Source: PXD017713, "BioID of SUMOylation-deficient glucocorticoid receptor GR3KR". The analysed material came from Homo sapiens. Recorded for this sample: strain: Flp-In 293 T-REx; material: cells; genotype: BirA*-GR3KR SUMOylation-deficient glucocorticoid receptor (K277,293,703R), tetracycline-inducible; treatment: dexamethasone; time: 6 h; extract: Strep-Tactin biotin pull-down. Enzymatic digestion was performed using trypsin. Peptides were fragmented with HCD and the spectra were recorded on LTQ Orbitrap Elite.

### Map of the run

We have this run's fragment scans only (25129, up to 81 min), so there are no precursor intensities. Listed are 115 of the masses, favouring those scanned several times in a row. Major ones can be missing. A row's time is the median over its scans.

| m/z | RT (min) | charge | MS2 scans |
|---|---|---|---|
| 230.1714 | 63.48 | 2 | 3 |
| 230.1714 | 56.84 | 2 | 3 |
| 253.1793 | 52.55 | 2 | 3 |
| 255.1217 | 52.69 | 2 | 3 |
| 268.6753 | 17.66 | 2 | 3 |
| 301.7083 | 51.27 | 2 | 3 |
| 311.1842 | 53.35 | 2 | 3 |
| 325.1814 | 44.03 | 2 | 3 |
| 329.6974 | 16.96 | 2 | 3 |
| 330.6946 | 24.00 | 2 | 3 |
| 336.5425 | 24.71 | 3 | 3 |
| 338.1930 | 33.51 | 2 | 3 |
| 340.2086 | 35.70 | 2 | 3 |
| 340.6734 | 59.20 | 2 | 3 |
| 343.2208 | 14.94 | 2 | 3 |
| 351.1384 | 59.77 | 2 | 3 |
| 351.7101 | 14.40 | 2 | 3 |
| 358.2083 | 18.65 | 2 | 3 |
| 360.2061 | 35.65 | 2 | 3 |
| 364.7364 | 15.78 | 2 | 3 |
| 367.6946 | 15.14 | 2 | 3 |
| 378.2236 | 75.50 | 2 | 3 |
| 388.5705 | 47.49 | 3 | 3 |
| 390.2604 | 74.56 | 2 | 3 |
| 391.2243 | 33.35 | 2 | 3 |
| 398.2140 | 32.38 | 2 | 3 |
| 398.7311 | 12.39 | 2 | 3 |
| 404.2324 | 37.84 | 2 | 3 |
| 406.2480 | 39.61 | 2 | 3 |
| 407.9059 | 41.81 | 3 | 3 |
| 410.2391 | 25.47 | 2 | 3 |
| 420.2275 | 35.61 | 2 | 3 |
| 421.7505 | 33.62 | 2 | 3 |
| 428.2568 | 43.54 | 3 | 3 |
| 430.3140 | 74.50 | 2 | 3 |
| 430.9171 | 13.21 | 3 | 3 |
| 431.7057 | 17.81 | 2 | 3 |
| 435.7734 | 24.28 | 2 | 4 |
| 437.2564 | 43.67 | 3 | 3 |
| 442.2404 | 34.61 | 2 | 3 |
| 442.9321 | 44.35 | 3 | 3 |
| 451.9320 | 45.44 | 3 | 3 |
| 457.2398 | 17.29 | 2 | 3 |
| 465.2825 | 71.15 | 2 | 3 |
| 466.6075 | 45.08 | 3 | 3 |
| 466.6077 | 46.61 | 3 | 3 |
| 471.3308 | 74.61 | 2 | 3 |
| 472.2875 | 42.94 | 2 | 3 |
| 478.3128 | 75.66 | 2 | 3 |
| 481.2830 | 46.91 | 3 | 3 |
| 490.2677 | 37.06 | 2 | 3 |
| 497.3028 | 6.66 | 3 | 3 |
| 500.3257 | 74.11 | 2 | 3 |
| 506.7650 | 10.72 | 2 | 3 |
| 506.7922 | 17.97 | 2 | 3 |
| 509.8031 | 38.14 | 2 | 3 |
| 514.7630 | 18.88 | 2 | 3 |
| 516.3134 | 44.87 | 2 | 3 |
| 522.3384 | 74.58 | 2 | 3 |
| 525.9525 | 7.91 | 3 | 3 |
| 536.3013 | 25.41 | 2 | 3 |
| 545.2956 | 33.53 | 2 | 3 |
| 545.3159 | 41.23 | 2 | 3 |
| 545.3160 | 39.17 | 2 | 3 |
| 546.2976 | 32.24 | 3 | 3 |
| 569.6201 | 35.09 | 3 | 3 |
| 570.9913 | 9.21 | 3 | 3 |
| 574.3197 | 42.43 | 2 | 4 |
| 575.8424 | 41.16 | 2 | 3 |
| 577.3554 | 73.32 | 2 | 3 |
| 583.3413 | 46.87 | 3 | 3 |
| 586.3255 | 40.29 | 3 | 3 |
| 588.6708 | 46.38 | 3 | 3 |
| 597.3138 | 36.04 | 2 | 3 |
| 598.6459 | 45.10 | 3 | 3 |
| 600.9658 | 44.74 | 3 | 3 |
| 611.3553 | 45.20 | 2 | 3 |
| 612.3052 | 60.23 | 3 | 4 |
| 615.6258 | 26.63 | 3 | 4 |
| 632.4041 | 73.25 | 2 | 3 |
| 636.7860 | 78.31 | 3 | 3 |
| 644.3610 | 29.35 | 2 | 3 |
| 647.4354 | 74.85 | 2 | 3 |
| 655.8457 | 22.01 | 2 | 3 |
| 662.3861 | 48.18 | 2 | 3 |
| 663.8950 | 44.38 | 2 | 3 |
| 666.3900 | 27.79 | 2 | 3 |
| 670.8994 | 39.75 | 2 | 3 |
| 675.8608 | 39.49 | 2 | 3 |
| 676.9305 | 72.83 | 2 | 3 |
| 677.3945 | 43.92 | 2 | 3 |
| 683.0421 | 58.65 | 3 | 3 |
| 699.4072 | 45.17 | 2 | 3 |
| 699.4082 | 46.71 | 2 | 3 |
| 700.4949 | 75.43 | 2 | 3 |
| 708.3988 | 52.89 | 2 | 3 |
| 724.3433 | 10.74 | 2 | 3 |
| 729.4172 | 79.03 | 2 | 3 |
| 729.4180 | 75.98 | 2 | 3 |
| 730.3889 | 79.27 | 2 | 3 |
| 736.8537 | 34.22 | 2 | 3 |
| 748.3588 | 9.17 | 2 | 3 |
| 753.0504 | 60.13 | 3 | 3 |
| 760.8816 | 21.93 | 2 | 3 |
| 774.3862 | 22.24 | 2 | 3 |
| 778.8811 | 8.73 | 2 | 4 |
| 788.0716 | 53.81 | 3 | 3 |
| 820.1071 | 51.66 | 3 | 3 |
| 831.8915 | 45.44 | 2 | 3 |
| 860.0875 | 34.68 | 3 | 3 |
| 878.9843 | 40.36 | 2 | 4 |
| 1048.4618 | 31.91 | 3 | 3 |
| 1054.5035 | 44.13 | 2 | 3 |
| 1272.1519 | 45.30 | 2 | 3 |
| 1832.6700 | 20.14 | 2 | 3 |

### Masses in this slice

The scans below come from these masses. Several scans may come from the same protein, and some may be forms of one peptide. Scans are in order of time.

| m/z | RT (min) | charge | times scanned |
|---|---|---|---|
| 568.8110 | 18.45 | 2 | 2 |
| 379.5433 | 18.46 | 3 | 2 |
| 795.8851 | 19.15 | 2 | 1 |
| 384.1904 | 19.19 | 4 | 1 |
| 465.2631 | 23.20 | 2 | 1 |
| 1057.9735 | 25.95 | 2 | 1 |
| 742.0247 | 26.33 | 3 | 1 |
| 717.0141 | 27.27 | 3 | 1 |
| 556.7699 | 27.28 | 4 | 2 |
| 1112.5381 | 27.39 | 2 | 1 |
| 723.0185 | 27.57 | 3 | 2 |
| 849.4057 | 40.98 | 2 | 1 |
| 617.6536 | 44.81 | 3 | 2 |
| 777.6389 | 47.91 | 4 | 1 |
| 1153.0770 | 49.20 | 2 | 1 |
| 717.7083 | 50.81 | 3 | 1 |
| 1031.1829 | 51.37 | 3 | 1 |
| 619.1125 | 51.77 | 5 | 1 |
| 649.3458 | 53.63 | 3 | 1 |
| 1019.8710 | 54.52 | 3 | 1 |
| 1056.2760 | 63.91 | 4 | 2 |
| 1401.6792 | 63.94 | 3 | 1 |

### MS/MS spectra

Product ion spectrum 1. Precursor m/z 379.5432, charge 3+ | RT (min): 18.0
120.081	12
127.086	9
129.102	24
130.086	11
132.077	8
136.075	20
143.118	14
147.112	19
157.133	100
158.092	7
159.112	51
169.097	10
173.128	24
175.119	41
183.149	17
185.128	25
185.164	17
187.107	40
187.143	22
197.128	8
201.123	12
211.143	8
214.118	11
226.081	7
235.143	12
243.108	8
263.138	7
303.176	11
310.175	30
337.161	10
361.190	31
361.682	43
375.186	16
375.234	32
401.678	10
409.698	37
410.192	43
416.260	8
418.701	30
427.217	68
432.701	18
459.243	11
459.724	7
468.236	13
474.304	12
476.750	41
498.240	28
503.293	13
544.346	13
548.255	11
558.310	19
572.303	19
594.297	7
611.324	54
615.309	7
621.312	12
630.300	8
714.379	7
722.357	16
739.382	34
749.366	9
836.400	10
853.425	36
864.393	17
Peptide matches: {"ALVNQLH[+57.0215]ER": "40%", "ALVNQLHE[+57.0215]R": "30%"}
Localization is not certain.
From: Methylcrotonoyl-CoA carboxylase beta chain, mitochondrial (MCCC2, Q9HCC0), if the peptide is right
Fragment assignments (best match): 175.119 is y1, 498.240 is y3, 611.324 is y4, 739.382 is y5, 853.425 is y6, 427.217 is y6 2+, 476.750 is y7 2+, 185.128 is b2, 158.092 is y1-NH3, 594.297 is y4-NH3, 722.357 is y5-NH3, 361.190 is y5-H2O 2+, 361.682 is y5-NH3 2+, 836.400 is y6-NH3, 418.701 is y6-NH3 2+, 468.236 is y7-NH3 2+, 157.133 is a2, 214.118 is internal VN, 243.108 is internal NQ

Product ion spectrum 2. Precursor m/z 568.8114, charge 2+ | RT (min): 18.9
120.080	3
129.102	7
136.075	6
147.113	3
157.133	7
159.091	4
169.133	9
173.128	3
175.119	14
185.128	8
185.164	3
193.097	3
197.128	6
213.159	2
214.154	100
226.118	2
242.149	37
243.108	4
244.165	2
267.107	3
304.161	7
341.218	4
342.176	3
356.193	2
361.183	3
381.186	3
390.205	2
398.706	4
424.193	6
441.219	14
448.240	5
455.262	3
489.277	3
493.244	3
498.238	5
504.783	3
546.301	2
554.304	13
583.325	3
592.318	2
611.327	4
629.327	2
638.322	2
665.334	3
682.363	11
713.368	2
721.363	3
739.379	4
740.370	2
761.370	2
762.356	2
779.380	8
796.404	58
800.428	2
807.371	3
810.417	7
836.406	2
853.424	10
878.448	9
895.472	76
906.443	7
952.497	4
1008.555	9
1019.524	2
Peptide matches: {"[+57.0215]-ALVNQLHER": "85%"}
From: Methylcrotonoyl-CoA carboxylase beta chain, mitochondrial (MCCC2, Q9HCC0)
Fragment assignments: 175.119 is y1, 304.161 is y2, 441.219 is y3, 554.304 is y4, 682.363 is y5, 796.404 is y6, 398.706 is y6 2+, 895.472 is y7, 448.240 is y7 2+, 1008.555 is y8, 504.783 is y8 2+, 242.149 is b2, 341.218 is b3, 455.262 is b4, 424.193 is y3-NH3, 665.334 is y5-NH3, 779.380 is y6-NH3, 878.448 is y7-NH3, 214.154 is a2, 185.164 is internal LV-CO, 213.159 is internal LV, 243.108 is internal NQ, 267.107 is internal HE, 342.176 is internal VNQ, 356.193 is internal NQL

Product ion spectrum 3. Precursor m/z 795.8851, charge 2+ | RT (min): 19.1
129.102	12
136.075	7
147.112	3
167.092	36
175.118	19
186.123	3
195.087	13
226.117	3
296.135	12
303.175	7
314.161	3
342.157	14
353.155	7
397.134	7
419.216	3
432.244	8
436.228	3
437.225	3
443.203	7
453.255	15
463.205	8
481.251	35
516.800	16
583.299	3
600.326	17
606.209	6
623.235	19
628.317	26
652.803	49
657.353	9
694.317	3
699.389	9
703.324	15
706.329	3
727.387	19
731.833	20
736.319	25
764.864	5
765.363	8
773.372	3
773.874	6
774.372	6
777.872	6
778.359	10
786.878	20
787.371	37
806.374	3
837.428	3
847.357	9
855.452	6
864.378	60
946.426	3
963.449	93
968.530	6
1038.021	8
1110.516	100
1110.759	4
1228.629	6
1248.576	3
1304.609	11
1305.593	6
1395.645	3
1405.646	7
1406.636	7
Peptide matches: {"KGTH[+57.0215]FVQLC[+57.0215]C[+57.0215]QR": "75%"}
From: Methylcrotonoyl-CoA carboxylase beta chain, mitochondrial (MCCC2, Q9HCC0), if the peptide is right
Fragment assignments: 175.118 is y1, 303.175 is y2, 463.205 is y3, 623.235 is y4, 736.319 is y5, 864.378 is y6, 963.449 is y7, 1110.516 is y8, 1304.609 is y9, 652.803 is y9 2+, 1405.646 is y10, 703.324 is y10 2+, 731.833 is y11 2+, 186.123 is b2, 481.251 is b4, 628.317 is b5, 727.387 is b6, 855.452 is b7, 968.530 is b8, 606.209 is y4-NH3, 847.357 is y6-NH3, 946.426 is y7-NH3, 694.317 is y10-H2O 2+, 837.428 is b7-H2O, 419.216 is b7-H2O 2+, 453.255 is a4, 600.326 is a5, 699.389 is a6, 786.878 is prec-H2O 2+, 787.371 is prec-NH3 2+, 296.135 is internal TH[+57.0215], 314.161 is internal H[+57.0215]F-CO, 342.157 is internal H[+57.0215]F, 353.155 is internal GTH[+57.0215], 443.203 is internal TH[+57.0215]F

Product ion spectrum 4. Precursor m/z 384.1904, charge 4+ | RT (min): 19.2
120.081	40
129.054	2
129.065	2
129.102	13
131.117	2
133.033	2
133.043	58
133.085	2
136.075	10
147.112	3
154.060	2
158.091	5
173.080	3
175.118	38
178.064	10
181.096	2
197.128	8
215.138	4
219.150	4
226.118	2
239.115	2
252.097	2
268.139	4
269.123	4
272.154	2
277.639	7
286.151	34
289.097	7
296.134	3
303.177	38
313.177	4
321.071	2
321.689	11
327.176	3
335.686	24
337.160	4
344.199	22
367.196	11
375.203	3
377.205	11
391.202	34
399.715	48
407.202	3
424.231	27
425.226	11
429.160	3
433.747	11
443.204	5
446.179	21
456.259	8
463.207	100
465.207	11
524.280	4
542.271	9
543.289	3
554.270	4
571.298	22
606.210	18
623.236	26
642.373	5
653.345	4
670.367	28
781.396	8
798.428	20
Peptide matches: {"KGTHFVQLC[+57.0215]C[+57.0215]QR": "99%"}
From: Methylcrotonoyl-CoA carboxylase beta chain, mitochondrial (MCCC2, Q9HCC0)
Fragment assignments: 175.118 is y1, 303.177 is y2, 463.207 is y3, 623.236 is y4, 424.231 is b4, 571.298 is b5, 286.151 is b5 2+, 670.367 is b6, 335.686 is b6 2+, 798.428 is b7, 399.715 is b7 2+, 456.259 is b8 2+, 158.091 is y1-NH3, 446.179 is y3-NH3, 606.210 is y4-NH3, 407.202 is b4-NH3, 554.270 is b5-NH3, 277.639 is b5-NH3 2+, 653.345 is b6-NH3, 327.176 is b6-NH3 2+, 781.396 is b7-NH3, 391.202 is b7-NH3 2+, 642.373 is a6, 239.115 is internal TH, 289.097 is internal C[+57.0215]Q, 296.134 is internal GTH, 375.203 is internal FVQ, 443.204 is internal GTHF, 120.081 is F immonium, 133.043 is C(cam) immonium

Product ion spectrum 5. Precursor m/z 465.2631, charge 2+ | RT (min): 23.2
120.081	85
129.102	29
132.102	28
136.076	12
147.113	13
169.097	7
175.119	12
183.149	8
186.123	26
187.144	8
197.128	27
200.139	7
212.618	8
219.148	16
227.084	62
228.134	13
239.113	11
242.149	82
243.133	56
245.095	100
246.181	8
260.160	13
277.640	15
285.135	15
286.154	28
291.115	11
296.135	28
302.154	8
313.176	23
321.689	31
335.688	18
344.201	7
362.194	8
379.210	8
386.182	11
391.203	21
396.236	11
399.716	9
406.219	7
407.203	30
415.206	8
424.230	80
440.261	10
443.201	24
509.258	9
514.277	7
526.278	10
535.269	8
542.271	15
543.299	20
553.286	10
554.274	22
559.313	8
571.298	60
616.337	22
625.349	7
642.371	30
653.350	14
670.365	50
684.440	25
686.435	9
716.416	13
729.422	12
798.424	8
Relative to scan 4, this peptide measures about 604.22 Da lighter. Recurring here: scan 4's b4, b5, b5 2+, b6, b6 2+, b7 and b7 2+.
Peptide matches: {"KGTHFVQL": "95%"}
From: Methylcrotonoyl-CoA carboxylase beta chain, mitochondrial (MCCC2, Q9HCC0)
Fragment assignments: 132.102 is y1, 260.160 is y2, 186.123 is b2, 424.230 is b4, 212.618 is b4 2+, 571.298 is b5, 286.154 is b5 2+, 670.365 is b6, 335.688 is b6 2+, 798.424 is b7, 399.716 is b7 2+, 242.149 is y2-H2O, 243.133 is y2-NH3, 169.097 is b2-NH3, 406.219 is b4-H2O, 407.203 is b4-NH3, 553.286 is b5-H2O, 554.274 is b5-NH3, 277.640 is b5-NH3 2+, 391.203 is b7-NH3 2+, 396.236 is a4, 543.299 is a5, 642.371 is a6, 200.139 is internal VQ-CO, 228.134 is internal VQ, 239.113 is internal TH, 285.135 is internal HF, 296.135 is internal GTH, 386.182 is internal THF, 443.201 is internal GTHF, 120.081 is F immonium

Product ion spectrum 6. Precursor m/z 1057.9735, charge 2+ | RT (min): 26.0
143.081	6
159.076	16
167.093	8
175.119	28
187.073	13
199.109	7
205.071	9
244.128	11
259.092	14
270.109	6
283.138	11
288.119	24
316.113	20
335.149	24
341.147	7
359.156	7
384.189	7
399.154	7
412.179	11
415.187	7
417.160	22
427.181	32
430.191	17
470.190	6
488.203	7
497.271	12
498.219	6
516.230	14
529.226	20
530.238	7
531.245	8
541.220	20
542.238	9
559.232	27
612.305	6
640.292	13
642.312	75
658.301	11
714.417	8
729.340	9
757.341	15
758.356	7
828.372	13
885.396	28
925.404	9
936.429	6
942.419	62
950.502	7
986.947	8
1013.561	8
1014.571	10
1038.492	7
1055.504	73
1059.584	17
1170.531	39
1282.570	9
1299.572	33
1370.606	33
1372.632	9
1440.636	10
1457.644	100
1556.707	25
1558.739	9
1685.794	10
Peptide matches: {"AATGEEVSAEDLGGADLH[+57.0215]C[+57.0215]R": "90%"}
From: Methylcrotonoyl-CoA carboxylase beta chain, mitochondrial (MCCC2, Q9HCC0)
Fragment assignments: 175.119 is y1, 335.149 is y2, 529.226 is y3, 642.312 is y4, 757.341 is y5, 828.372 is y6, 885.396 is y7, 942.419 is y8, 1055.504 is y9, 1170.531 is y10, 1299.572 is y11, 1370.606 is y12, 1457.644 is y13, 1556.707 is y14, 143.081 is b2, 244.128 is b3, 430.191 is b5, 559.232 is b6, 658.301 is b7, 283.138 is b4-H2O, 412.179 is b5-H2O, 541.220 is b6-H2O, 640.292 is b7-H2O, 159.076 is internal TG, 259.092 is internal EE, 270.109 is internal TGE-H2O, 288.119 is internal TGE, 316.113 is internal GEE, 359.156 is internal ATGE, 417.160 is internal TGEE

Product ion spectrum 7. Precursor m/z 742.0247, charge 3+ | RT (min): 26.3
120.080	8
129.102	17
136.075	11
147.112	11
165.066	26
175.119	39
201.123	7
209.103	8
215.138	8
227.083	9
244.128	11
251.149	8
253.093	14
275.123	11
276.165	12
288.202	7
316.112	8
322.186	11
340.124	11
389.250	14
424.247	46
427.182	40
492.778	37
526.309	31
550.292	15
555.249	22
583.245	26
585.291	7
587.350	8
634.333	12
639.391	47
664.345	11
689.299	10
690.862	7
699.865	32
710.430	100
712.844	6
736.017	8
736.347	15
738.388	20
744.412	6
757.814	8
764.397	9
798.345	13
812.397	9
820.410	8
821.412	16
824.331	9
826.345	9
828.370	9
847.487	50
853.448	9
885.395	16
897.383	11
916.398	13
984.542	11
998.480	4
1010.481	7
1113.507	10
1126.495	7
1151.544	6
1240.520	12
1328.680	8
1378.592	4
Peptide matches: no peptide assigned

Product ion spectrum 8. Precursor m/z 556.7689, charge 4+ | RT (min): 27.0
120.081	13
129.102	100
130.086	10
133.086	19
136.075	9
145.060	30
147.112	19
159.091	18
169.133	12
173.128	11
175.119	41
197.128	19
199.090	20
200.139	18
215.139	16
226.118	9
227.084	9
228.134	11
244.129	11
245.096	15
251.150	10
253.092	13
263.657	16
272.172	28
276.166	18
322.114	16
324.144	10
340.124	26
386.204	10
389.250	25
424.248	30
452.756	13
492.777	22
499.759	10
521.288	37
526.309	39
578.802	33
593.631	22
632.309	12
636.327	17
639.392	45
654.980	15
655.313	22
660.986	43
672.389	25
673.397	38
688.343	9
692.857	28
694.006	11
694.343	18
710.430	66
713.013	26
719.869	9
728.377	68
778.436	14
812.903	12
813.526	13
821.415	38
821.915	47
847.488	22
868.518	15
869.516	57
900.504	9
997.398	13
Peptide matches: {"SGVSDHWALDDH[+57.0215]HALHLTR": "60%", "SGVSDHWALDD[+57.0215]HHALHLTR": "10%"}
Localization is not certain.
From: Methylcrotonoyl-CoA carboxylase beta chain, mitochondrial (MCCC2, Q9HCC0), if the peptide is right
Fragment assignments (best match): 175.119 is y1, 276.166 is y2, 389.250 is y3, 526.309 is y4, 263.657 is y4 2+, 639.392 is y5, 710.430 is y6, 847.488 is y7, 424.248 is y7 2+, 521.288 is y8 2+, 578.802 is y9 2+, 386.204 is y9 3+, 692.857 is y11 2+, 728.377 is y12 2+, 821.415 is y13 2+, 593.631 is y14 3+, 660.986 is y16 3+, 694.006 is y17 3+, 713.013 is y18 3+, 145.060 is b2, 244.129 is b3, 719.869 is y12-NH3 2+, 812.903 is y13-NH3 2+, 226.118 is b3-H2O, 197.128 is internal LT-H2O, 215.139 is internal LT, 251.150 is internal LH, 253.092 is internal DH, 322.114 is internal SDH-H2O, 324.144 is internal HW, 340.124 is internal SDH, 159.091 is W immonium, 694.343 is y17 3+ isotope, 821.915 is y13 2+ isotope

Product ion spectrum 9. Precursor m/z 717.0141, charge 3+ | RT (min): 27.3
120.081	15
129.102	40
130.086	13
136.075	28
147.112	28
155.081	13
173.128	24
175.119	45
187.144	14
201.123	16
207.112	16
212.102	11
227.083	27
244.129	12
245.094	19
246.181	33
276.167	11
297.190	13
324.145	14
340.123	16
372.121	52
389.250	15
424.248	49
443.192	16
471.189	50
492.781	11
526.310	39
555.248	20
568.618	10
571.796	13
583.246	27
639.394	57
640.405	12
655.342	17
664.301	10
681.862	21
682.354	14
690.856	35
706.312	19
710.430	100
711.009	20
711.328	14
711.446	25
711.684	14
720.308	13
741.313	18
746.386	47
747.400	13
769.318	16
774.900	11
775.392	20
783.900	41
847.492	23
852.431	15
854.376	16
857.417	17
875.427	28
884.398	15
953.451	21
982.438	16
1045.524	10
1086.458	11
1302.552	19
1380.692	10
Peptide matches: {"SGVSDHWALD[-18.0106]DHHALHLTR": "45%", "SGVSDHWALDD[-18.0106]HHALHLTR": "45%"}
Localization is not certain.
From: Methylcrotonoyl-CoA carboxylase beta chain, mitochondrial (MCCC2, Q9HCC0)
Fragment assignments (best match): 175.119 is y1, 276.167 is y2, 389.250 is y3, 526.310 is y4, 639.394 is y5, 710.430 is y6, 847.492 is y7, 424.248 is y7 2+, 492.781 is y8 2+, 655.342 is y11 2+, 690.856 is y12 2+, 783.900 is y13 2+, 852.431 is y14 2+, 244.129 is b3, 583.246 is b6, 769.318 is b7, 953.451 is b9, 1302.552 is b12, 720.308 is b13 2+, 681.862 is y12-H2O 2+, 682.354 is y12-NH3 2+, 774.900 is y13-H2O 2+, 775.392 is y13-NH3 2+, 711.009 is prec-H2O 3+, 324.145 is internal HW, 340.123 is internal SDH

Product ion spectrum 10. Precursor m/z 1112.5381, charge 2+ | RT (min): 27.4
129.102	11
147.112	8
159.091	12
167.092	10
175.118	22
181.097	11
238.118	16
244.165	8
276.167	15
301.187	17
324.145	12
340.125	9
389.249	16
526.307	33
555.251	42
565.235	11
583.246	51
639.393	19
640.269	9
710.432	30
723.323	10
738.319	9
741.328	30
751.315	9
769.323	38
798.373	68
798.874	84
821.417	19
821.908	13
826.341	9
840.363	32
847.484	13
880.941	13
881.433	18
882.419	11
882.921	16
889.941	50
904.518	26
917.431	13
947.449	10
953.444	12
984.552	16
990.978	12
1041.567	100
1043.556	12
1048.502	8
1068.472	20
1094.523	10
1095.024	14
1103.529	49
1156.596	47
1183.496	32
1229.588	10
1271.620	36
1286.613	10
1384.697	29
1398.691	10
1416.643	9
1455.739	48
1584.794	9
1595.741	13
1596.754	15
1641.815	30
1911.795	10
Peptide matches: {"SGVSDHWALDDH[+57.0215]HALHLTR": "55%", "SGVSDHWALDDHH[+57.0215]ALHLTR": "20%"}
Localization is not certain.
From: Methylcrotonoyl-CoA carboxylase beta chain, mitochondrial (MCCC2, Q9HCC0), if the peptide is right
Fragment assignments (best match): 175.118 is y1, 276.167 is y2, 389.249 is y3, 526.307 is y4, 639.393 is y5, 710.432 is y6, 847.484 is y7, 1041.567 is y8, 1156.596 is y9, 1271.620 is y10, 1384.697 is y11, 1455.739 is y12, 1641.815 is y13, 821.417 is y13 2+, 889.941 is y14 2+, 947.449 is y15 2+, 990.978 is y16 2+, 583.246 is b6, 769.323 is b7, 840.363 is b8, 953.444 is b9, 1068.472 is b10, 1183.496 is b11, 880.941 is y14-H2O 2+, 881.433 is y14-NH3 2+, 565.235 is b6-H2O, 751.315 is b7-H2O, 555.251 is a6, 741.328 is a7, 1103.529 is prec-H2O 2+, 324.145 is internal HW, 340.125 is internal SDH, 159.091 is W immonium

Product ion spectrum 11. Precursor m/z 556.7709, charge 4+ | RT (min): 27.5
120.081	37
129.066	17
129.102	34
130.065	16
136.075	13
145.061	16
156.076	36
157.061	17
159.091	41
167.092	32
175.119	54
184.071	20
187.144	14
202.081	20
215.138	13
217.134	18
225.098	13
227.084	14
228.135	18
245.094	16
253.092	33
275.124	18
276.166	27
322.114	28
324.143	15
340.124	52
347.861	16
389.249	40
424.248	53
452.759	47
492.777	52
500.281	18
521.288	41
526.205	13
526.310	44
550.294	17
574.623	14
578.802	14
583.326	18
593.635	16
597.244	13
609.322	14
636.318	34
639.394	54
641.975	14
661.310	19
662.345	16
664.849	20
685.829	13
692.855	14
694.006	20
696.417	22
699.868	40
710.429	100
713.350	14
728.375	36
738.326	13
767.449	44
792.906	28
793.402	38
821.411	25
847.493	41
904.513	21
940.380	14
Peptide matches: {"SGVSDHWALDDH[+57.0215]HALHLTR": "30%", "SGVSDHWALDDHH[+57.0215]ALHLTR": "30%"}
Localization is not certain.
From: Methylcrotonoyl-CoA carboxylase beta chain, mitochondrial (MCCC2, Q9HCC0), if the peptide is right
Fragment assignments (best match): 175.119 is y1, 276.166 is y2, 389.249 is y3, 526.310 is y4, 639.394 is y5, 710.429 is y6, 847.493 is y7, 424.248 is y7 2+, 521.288 is y8 2+, 347.861 is y8 3+, 578.802 is y9 2+, 636.318 is y10 2+, 692.855 is y11 2+, 728.375 is y12 2+, 821.411 is y13 2+, 593.635 is y14 3+, 694.006 is y17 3+, 145.061 is b2, 187.144 is internal LT-CO, 215.138 is internal LT, 225.098 is internal DH-CO, 253.092 is internal DH, 322.114 is internal SDH-H2O, 324.143 is internal HW, 340.124 is internal SDH, 526.205 is internal SDHW, 159.091 is W immonium

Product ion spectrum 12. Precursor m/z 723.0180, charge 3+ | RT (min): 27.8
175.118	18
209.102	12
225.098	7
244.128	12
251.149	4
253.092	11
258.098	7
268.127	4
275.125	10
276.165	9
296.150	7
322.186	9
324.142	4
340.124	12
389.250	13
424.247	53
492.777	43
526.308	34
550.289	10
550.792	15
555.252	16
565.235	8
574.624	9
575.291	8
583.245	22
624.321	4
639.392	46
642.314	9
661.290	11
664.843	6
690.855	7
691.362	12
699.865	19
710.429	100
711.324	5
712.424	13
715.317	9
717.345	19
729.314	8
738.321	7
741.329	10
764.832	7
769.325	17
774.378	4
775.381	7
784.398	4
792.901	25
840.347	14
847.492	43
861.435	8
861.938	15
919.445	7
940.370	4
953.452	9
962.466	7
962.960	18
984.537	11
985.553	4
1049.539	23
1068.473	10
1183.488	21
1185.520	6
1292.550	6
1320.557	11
Peptide matches: {"SGVSDHWALDDHHALHLTR": "99%"}
From: Methylcrotonoyl-CoA carboxylase beta chain, mitochondrial (MCCC2, Q9HCC0)
Fragment assignments: 175.118 is y1, 276.165 is y2, 389.250 is y3, 526.308 is y4, 639.392 is y5, 710.429 is y6, 847.492 is y7, 424.247 is y7 2+, 984.537 is y8, 492.777 is y8 2+, 550.289 is y9 2+, 699.865 is y12 2+, 792.901 is y13 2+, 861.435 is y14 2+, 962.466 is y16 2+, 244.128 is b3, 583.245 is b6, 769.325 is b7, 953.452 is b9, 1068.473 is b10, 1183.488 is b11, 1320.557 is b12, 729.314 is b13 2+, 764.832 is b14 2+, 690.855 is y12-H2O 2+, 784.398 is y13-NH3 2+, 565.235 is b6-H2O, 555.252 is a6, 741.329 is a7, 717.345 is prec-NH3 3+, 209.102 is internal HA, 225.098 is internal DH-CO, 251.149 is internal LH, 253.092 is internal DH, 275.125 is internal HH, 296.150 is internal HW-CO, 322.186 is internal HAL, 324.142 is internal HW, 340.124 is internal SDH, 691.362 is y12-H2O 2+ isotope, 861.938 is y14 2+ isotope

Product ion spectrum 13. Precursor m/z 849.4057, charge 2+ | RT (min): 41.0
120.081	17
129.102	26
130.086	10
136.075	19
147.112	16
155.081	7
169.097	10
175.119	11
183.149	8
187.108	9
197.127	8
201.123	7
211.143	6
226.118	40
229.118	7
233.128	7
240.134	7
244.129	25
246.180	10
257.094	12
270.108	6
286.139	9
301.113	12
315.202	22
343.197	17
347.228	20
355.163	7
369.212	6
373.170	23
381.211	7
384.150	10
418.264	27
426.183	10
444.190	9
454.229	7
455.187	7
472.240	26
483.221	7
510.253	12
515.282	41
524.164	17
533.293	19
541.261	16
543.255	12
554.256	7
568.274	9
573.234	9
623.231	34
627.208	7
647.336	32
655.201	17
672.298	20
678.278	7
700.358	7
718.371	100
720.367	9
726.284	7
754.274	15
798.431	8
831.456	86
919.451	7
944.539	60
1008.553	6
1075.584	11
Peptide matches: {"VSGVEC[+47.9847]MIIANDATVK": "90%"}
From: Methylcrotonoyl-CoA carboxylase beta chain, mitochondrial (MCCC2, Q9HCC0)
Fragment assignments: 147.112 is y1, 246.180 is y2, 347.228 is y3, 418.264 is y4, 533.293 is y5, 647.336 is y6, 718.371 is y7, 831.456 is y8, 944.539 is y9, 1075.584 is y10, 187.108 is b2, 244.129 is b3, 343.197 is b4, 472.240 is b5, 623.231 is b6, 754.274 is b7, 129.102 is y1-H2O, 130.086 is y1-NH3, 515.282 is y5-H2O, 700.358 is y7-H2O, 169.097 is b2-H2O, 226.118 is b3-H2O, 454.229 is b5-H2O, 315.202 is a4, 201.123 is internal TV, 229.118 is internal VE, 286.139 is internal GVE, 301.113 is internal AND, 373.170 is internal SGVE

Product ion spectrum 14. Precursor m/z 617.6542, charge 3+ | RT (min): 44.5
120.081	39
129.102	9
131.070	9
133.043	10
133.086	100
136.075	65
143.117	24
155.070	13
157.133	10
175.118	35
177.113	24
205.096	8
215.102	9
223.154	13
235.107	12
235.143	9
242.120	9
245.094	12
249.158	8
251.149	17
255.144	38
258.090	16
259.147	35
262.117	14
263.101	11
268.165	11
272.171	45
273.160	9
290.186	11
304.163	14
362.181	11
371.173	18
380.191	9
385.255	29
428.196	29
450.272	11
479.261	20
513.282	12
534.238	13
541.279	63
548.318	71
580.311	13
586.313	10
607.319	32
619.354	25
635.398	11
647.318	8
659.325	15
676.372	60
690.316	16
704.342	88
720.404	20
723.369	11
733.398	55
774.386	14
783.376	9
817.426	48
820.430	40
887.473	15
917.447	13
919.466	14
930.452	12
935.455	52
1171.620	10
Peptide matches: {"[+57.0215]-LPC[+57.0215]IYLVDSGGAYLPR": "70%"}
From: Methylcrotonoyl-CoA carboxylase beta chain, mitochondrial (MCCC2, Q9HCC0), if the peptide is right
Fragment assignments: 175.118 is y1, 272.171 is y2, 385.255 is y3, 548.318 is y4, 619.354 is y5, 676.372 is y6, 733.398 is y7, 820.430 is y8, 935.455 is y9, 268.165 is b2, 428.196 is b3, 541.279 is b4, 704.342 is b5, 817.426 is b6, 255.144 is y2-NH3, 917.447 is y9-H2O, 143.117 is a1, 513.282 is a4, 215.102 is internal VD, 235.107 is internal AY, 258.090 is internal PC[+57.0215], 371.173 is internal PC[+57.0215]I, 534.238 is internal PC[+57.0215]IY, 647.318 is internal PC[+57.0215]IYL, 133.043 is C(cam) immonium, 136.075 is Y immonium

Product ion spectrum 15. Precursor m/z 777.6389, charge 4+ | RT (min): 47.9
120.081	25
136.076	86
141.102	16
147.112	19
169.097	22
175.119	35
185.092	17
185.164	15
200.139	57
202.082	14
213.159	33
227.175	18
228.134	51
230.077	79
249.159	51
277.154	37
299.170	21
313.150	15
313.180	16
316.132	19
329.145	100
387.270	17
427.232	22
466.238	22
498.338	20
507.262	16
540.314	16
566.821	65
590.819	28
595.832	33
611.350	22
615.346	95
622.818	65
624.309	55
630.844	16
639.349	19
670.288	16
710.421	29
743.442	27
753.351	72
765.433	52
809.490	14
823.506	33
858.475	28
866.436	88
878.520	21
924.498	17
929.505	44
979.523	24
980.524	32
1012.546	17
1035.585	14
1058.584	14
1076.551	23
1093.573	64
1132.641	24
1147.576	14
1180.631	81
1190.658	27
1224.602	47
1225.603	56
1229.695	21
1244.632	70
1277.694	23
Peptide matches: {"NIAQIAVVMGSC[+57.0215]TAGGAYVPAM[+15.9949]ADENIIVR": "99%"}
From: Methylcrotonoyl-CoA carboxylase beta chain, mitochondrial (MCCC2, Q9HCC0)
Fragment assignments: 175.119 is y1, 387.270 is y3, 743.442 is y6, 858.475 is y7, 929.505 is y8, 1076.551 is y9, 1147.576 is y10, 622.818 is y11 2+, 228.134 is b2, 299.170 is b3, 427.232 is b4, 540.314 is b5, 611.350 is b6, 710.421 is b7, 809.490 is b8, 1012.546 is y9-CH4SO, 1180.631 is y11-CH4SO, 590.819 is y11-CH4SO 2+, 980.524 is b10-NH3, 200.139 is a2, 316.132 is internal PAM[+15.9949], 136.076 is Y immonium
Likely also present: NDVMNLLESAGFSR (2+, m/z 776.88): 230.077 is b2, 329.145 is b3, 466.238 is y4, 624.309 is y6, 753.351 is y7, 866.436 is y8, 979.523 is y9, 1224.602 is y11

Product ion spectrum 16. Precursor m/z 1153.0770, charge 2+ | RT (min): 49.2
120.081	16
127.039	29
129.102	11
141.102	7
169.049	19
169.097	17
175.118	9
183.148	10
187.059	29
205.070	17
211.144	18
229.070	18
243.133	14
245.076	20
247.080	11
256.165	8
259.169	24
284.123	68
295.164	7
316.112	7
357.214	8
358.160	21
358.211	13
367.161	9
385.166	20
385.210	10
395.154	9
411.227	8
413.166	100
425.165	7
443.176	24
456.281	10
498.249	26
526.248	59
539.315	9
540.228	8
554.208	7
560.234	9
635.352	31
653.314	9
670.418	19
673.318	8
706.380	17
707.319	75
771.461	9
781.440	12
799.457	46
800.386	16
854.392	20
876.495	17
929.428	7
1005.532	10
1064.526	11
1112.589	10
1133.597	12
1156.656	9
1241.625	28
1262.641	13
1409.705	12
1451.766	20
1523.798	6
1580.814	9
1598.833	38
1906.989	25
Peptide matches: {"KLDVTIEPSEEPLFPADELY": "90%"}
From: Methylcrotonoyl-CoA carboxylase beta chain, mitochondrial (MCCC2, Q9HCC0)
Fragment assignments: 295.164 is y2, 707.319 is y6, 854.392 is y7, 1064.526 is y9, 357.214 is b3, 456.281 is b4, 670.418 is b6, 799.457 is b7, 1112.589 is b10, 1241.625 is b11, 1451.766 is b13, 1598.833 is b14, 539.315 is b5-H2O, 781.440 is b7-H2O, 1580.814 is b14-H2O, 771.461 is a7, 284.123 is internal PAD, 316.112 is internal ADE, 358.160 is internal DEL, 358.211 is internal PLF, 413.166 is internal PADE, 443.176 is internal EPSE, 526.248 is internal PADEL, 540.228 is internal PSEEP, 653.314 is internal PSEEPL, 120.081 is F immonium

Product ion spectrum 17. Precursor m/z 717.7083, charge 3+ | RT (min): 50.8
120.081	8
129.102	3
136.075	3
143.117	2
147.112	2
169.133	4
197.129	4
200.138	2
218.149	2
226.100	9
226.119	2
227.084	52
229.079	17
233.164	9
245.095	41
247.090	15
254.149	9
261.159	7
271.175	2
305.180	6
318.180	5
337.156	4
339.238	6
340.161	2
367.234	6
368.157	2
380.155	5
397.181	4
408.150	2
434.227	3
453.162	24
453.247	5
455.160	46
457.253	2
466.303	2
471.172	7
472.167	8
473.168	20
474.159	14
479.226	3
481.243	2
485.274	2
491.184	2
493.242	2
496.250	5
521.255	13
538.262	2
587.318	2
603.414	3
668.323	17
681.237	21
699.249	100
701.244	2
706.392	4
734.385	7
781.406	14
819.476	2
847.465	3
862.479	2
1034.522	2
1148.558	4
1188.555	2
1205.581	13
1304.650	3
Peptide matches: {"IFGYPVGIVGNN[-17.0265]GVLFSESAK": "45%", "IFGYPVGIVGN[-17.0265]NGVLFSESAK": "25%"}
Localization is not certain.
From: Methylcrotonoyl-CoA carboxylase beta chain, mitochondrial (MCCC2, Q9HCC0), if the peptide is right
Fragment assignments (best match): 147.112 is y1, 218.149 is y2, 305.180 is y3, 434.227 is y4, 521.255 is y5, 668.323 is y6, 781.406 is y7, 1034.522 is y10, 1148.558 is y11, 1205.581 is y12, 1304.650 is y13, 261.159 is b2, 318.180 is b3, 481.243 is b4, 734.385 is b7, 847.465 is b8, 129.102 is y1-H2O, 200.138 is y2-H2O, 1188.555 is y12-NH3, 233.164 is a2, 453.247 is a4, 706.392 is a7, 819.476 is a8, 254.149 is internal PVG, 367.234 is internal PVGI, 368.157 is internal FGY, 466.303 is internal PVGIV, 120.081 is F immonium, 136.075 is Y immonium

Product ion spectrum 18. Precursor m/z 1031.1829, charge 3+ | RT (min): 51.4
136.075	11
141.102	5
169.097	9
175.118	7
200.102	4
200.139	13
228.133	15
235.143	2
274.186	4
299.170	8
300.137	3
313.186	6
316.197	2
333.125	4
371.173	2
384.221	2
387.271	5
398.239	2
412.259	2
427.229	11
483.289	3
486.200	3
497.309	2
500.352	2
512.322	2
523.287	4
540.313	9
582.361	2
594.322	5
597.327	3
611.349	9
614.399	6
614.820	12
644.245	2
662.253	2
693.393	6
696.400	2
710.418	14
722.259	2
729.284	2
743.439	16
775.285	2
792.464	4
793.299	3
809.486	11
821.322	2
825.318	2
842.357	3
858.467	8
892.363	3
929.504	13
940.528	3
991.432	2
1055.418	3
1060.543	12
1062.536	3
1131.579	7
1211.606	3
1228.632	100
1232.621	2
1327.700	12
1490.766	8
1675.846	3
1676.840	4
Against scan 15, this peptide measures about 16.00 Da lighter. Recurring here: that scan's b6, b7, b8, y1, y3, y6, y7 and y8. Shifted by that mass, divided by the ion's charge: scan 15's y9 to 1060.543, y10 to 1131.579, y11 2+ to 614.820.
Peptide matches: {"NIAQIAVVMGSC[+57.0215]TAGGAYVPAMADENIIVR": "99%"}
From: Methylcrotonoyl-CoA carboxylase beta chain, mitochondrial (MCCC2, Q9HCC0)
Fragment assignments: 175.118 is y1, 274.186 is y2, 387.271 is y3, 500.352 is y4, 614.399 is y5, 743.439 is y6, 858.467 is y7, 929.504 is y8, 1060.543 is y9, 1131.579 is y10, 1228.632 is y11, 614.820 is y11 2+, 1327.700 is y12, 1490.766 is y13, 1675.846 is y16, 228.133 is b2, 299.170 is b3, 427.229 is b4, 540.313 is b5, 611.349 is b6, 710.418 is b7, 809.486 is b8, 940.528 is b9, 1211.606 is y11-NH3, 523.287 is b5-NH3, 594.322 is b6-NH3, 693.393 is b7-NH3, 792.464 is b8-NH3, 200.139 is a2, 512.322 is a5, 141.102 is internal PA-CO, 169.097 is internal PA, 200.102 is internal AQ, 300.137 is internal PAM, 313.186 is internal IAQ, 371.173 is internal PAMA, 384.221 is internal AQIA, 486.200 is internal PAMAD, 136.075 is Y immonium, 1676.840 is y16 isotope

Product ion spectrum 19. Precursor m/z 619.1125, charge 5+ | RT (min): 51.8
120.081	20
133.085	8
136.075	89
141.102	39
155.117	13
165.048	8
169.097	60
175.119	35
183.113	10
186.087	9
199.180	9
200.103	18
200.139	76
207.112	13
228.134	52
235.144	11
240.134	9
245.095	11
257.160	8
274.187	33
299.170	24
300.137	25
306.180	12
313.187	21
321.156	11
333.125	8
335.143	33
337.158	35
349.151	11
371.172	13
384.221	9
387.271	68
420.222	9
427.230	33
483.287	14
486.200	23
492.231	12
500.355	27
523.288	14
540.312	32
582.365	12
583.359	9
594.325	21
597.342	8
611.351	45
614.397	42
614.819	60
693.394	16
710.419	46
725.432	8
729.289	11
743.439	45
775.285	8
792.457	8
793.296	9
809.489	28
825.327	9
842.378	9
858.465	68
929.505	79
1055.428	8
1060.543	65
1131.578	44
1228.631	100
Same neutral mass as scan 18, at another charge and at about the same time. The peaks in common include that scan's y5, y6, y7, y8, y9, y10, y11 and y11 2+.
Peptide matches: {"NIAQIAVVMGSC[+57.0215]TAGGAYVPAMADENIIVR": "99%"}
From: Methylcrotonoyl-CoA carboxylase beta chain, mitochondrial (MCCC2, Q9HCC0)
Fragment assignments: 175.119 is y1, 274.187 is y2, 387.271 is y3, 500.355 is y4, 614.397 is y5, 743.439 is y6, 858.465 is y7, 929.505 is y8, 1060.543 is y9, 1131.578 is y10, 1228.631 is y11, 614.819 is y11 2+, 228.134 is b2, 299.170 is b3, 427.230 is b4, 540.312 is b5, 611.351 is b6, 710.419 is b7, 809.489 is b8, 257.160 is y2-NH3, 725.432 is y6-H2O, 523.288 is b5-NH3, 594.325 is b6-NH3, 693.394 is b7-NH3, 792.457 is b8-NH3, 200.139 is a2, 583.359 is a6, 141.102 is internal PA-CO, 169.097 is internal PA, 186.087 is internal AGG, 200.103 is internal AQ, 300.137 is internal PAM, 313.187 is internal IAQ, 333.125 is internal C[+57.0215]TA, 349.151 is internal GGAY, 371.172 is internal PAMA, 384.221 is internal AQIA, 486.200 is internal PAMAD, 136.075 is Y immonium

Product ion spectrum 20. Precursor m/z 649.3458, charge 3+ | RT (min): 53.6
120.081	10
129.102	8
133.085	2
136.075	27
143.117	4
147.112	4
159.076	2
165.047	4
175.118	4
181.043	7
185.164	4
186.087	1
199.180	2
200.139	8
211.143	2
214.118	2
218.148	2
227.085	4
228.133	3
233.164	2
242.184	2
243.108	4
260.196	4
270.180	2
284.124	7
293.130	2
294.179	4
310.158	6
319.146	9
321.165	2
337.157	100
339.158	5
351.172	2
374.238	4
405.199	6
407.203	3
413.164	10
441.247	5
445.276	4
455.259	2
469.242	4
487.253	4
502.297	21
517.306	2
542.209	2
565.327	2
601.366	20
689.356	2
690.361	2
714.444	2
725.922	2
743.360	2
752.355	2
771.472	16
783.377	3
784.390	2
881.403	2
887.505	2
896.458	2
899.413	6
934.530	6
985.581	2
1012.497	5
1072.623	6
Peptide matches: {"EPLFPADELYGIVGANLK": "99%"}
From: Methylcrotonoyl-CoA carboxylase beta chain, mitochondrial (MCCC2, Q9HCC0)
Fragment assignments: 147.112 is y1, 260.196 is y2, 374.238 is y3, 445.276 is y4, 502.297 is y5, 601.366 is y6, 714.444 is y7, 771.472 is y8, 934.530 is y9, 487.253 is b4, 899.413 is b8, 1012.497 is b9, 129.102 is y1-H2O, 242.184 is y2-H2O, 469.242 is b4-H2O, 752.355 is b7-H2O, 881.403 is b8-H2O, 228.133 is internal VGA, 243.108 is internal GAN, 270.180 is internal GIV, 284.124 is internal PAD, 413.164 is internal PADE, 120.081 is F immonium, 136.075 is Y immonium

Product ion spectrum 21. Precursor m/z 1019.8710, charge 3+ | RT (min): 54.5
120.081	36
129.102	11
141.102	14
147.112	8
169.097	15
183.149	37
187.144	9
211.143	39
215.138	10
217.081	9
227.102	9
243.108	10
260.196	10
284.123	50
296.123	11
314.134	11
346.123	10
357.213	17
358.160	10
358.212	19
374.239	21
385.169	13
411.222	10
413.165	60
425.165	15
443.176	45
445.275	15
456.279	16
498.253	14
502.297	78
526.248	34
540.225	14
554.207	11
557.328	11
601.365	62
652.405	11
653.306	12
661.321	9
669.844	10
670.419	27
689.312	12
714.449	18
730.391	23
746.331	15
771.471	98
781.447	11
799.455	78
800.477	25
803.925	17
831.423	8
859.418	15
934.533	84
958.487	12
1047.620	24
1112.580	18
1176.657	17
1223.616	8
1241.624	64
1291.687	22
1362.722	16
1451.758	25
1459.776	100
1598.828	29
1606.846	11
Relative to scan 16, the neutral mass is about 752.45 Da heavier. Recurring here: scan 16's b3, b4, b7, b10, b11, b13 and b14. Moved by the same mass: scan 16's y2 to 1047.620 (y10 here), y6 to 1459.776 (y14 here), y7 to 1606.846 (y15 here).
Peptide matches: {"KLDVTIEPSEEPLFPADELYGIVGANLK": "99%"}
From: Methylcrotonoyl-CoA carboxylase beta chain, mitochondrial (MCCC2, Q9HCC0)
Fragment assignments: 147.112 is y1, 260.196 is y2, 374.239 is y3, 445.275 is y4, 502.297 is y5, 601.365 is y6, 714.449 is y7, 771.471 is y8, 934.533 is y9, 1047.620 is y10, 1176.657 is y11, 1291.687 is y12, 1362.722 is y13, 1459.776 is y14, 730.391 is y14 2+, 1606.846 is y15, 803.925 is y15 2+, 357.213 is b3, 456.279 is b4, 557.328 is b5, 799.455 is b7, 1112.580 is b10, 1241.624 is b11, 669.844 is b12 2+, 1451.758 is b13, 1598.828 is b14, 129.102 is y1-H2O, 652.405 is b6-H2O, 781.447 is b7-H2O, 1223.616 is b11-H2O, 141.102 is internal PA-CO, 169.097 is internal PA, 183.149 is internal PL-CO, 187.144 is internal TI-CO, 211.143 is internal PL, 215.138 is internal TI, 217.081 is internal SE, 227.102 is internal EP, 243.108 is internal GAN, 284.123 is internal PAD, 296.123 is internal EPS-H2O, 314.134 is internal EPS, 346.123 is internal SEE, 358.160 is internal DEL, 358.212 is internal PLF, 413.165 is internal PADE, 443.176 is internal EPSE, 526.248 is internal PADEL, 540.225 is internal PSEEP, 689.312 is internal PADELY, 120.081 is F immonium

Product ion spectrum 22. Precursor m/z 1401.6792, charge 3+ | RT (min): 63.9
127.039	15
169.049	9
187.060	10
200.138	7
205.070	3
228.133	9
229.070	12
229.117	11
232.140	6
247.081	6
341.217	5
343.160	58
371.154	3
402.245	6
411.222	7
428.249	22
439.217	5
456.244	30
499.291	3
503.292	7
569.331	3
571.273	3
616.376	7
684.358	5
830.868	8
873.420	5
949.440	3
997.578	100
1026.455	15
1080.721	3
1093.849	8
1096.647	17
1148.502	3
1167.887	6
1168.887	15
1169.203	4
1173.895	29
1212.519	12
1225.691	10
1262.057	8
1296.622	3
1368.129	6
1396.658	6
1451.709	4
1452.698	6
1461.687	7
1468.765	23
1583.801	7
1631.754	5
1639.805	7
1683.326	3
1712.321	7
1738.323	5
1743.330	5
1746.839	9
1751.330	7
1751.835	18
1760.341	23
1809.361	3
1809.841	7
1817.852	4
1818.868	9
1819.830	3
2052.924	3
Peptide matches: unidentified

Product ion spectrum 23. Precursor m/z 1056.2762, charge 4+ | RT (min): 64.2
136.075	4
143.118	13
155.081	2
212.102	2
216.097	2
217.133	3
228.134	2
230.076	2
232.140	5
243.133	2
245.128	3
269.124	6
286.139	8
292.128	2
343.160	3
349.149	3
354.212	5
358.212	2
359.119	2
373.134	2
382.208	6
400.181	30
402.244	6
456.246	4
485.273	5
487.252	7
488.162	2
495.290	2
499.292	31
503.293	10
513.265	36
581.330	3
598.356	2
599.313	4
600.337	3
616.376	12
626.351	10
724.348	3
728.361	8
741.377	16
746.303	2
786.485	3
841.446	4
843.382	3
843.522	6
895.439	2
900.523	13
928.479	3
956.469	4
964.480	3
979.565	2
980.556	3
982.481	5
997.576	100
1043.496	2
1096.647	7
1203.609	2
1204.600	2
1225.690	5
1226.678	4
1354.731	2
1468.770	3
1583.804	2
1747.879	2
Peptide matches: {"[+57.0215]-IDNLIDPGSPFLELSQFAGYQLYDNEEVPGGGIITGIGR": "75%"}
From: Methylcrotonoyl-CoA carboxylase beta chain, mitochondrial (MCCC2, Q9HCC0), if the peptide is right
Fragment assignments: 232.140 is y2, 402.244 is y4, 503.293 is y5, 616.376 is y6, 786.485 is y8, 900.523 is y10, 997.576 is y11, 499.292 is y11 2+, 1096.647 is y12, 1225.690 is y13, 1354.731 is y14, 1468.770 is y15, 1583.804 is y16, 286.139 is b2, 400.181 is b3, 513.265 is b4, 626.351 is b5, 741.377 is b6, 982.481 is b9, 979.565 is y11-H2O, 980.556 is y11-NH3, 1204.600 is y23-H2O 2+, 724.348 is b6-NH3, 964.480 is b9-H2O, 143.118 is a1, 485.273 is a4, 598.356 is a5, 155.081 is internal PG, 212.102 is internal PGG, 216.097 is internal SQ, 217.133 is internal PF-CO, 228.134 is internal NL, 230.076 is internal DN, 243.133 is internal LE, 245.128 is internal PF, 269.124 is internal PGGG, 292.128 is internal YQ, 343.160 is internal DNL, 349.149 is internal GYQ, 358.212 is internal PFL, 359.119 is internal DNE, 373.134 is internal NEE, 382.208 is internal PGGGI, 456.246 is internal DNLI, 487.252 is internal PFLE, 488.162 is internal DNEE, 495.290 is internal PGGGII, 599.313 is internal PGSPFL, 600.337 is internal PFLEL, 136.075 is Y immonium

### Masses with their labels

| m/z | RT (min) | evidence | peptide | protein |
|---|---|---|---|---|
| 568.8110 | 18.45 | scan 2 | [+57.0215]-ALVNQLHER | MCCC2 |
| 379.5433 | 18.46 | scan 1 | ALVNQLH[+57.0215]ER (only a guess) | MCCC2, if the peptide is right |
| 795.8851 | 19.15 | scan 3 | KGTH[+57.0215]FVQLC[+57.0215]C[+57.0215]QR (uncertain) | MCCC2, if the peptide is right |
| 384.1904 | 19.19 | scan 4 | KGTHFVQLC[+57.0215]C[+57.0215]QR | MCCC2 |
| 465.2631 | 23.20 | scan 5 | KGTHFVQL | MCCC2 |
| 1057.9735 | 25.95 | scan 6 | AATGEEVSAEDLGGADLH[+57.0215]C[+57.0215]R | MCCC2 |
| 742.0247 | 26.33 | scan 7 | no label | - |
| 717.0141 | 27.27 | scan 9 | SGVSDHWALD[-18.0106]DHHALHLTR (site uncertain) | MCCC2 |
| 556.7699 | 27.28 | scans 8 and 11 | SGVSDHWALDDH[+57.0215]HALHLTR (uncertain) | MCCC2, if the peptide is right |
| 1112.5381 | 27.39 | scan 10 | SGVSDHWALDDH[+57.0215]HALHLTR (uncertain) | MCCC2, if the peptide is right |
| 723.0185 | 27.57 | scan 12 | SGVSDHWALDDHHALHLTR | MCCC2 |
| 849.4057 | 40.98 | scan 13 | VSGVEC[+47.9847]MIIANDATVK | MCCC2 |
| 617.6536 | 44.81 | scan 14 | [+57.0215]-LPC[+57.0215]IYLVDSGGAYLPR (uncertain) | MCCC2, if the peptide is right |
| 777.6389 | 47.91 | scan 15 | NIAQIAVVMGSC[+57.0215]TAGGAYVPAM[+15.9949]ADENIIVR | MCCC2 |
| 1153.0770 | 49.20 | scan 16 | KLDVTIEPSEEPLFPADELY | MCCC2 |
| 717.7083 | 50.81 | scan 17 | IFGYPVGIVGNN[-17.0265]GVLFSESAK (only a guess) | MCCC2, if the peptide is right |
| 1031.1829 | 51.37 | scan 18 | NIAQIAVVMGSC[+57.0215]TAGGAYVPAMADENIIVR | MCCC2 |
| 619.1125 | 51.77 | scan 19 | NIAQIAVVMGSC[+57.0215]TAGGAYVPAMADENIIVR | MCCC2 |
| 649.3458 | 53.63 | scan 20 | EPLFPADELYGIVGANLK | MCCC2 |
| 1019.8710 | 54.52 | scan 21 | KLDVTIEPSEEPLFPADELYGIVGANLK | MCCC2 |
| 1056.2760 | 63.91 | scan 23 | [+57.0215]-IDNLIDPGSPFLELSQFAGYQLYDNEEVPGGGIITGIGR (uncertain) | MCCC2, if the peptide is right |
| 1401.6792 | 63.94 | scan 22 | no label | - |

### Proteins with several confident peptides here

- Scans 2, 4, 5, 6, 9, 12, 13, 15, 16, 18, 19, 20 and 21: 10 peptides of Methylcrotonoyl-CoA carboxylase beta chain, mitochondrial (MCCC2, Q9HCC0). These scans cover residues 51-59, 126-141, 205-234, 249-268, 270-288, 299-326 and 383-394 of its 563 residues. Scans 1, 3, 8, 10, 11, 14, 17 and 23 may belong here too.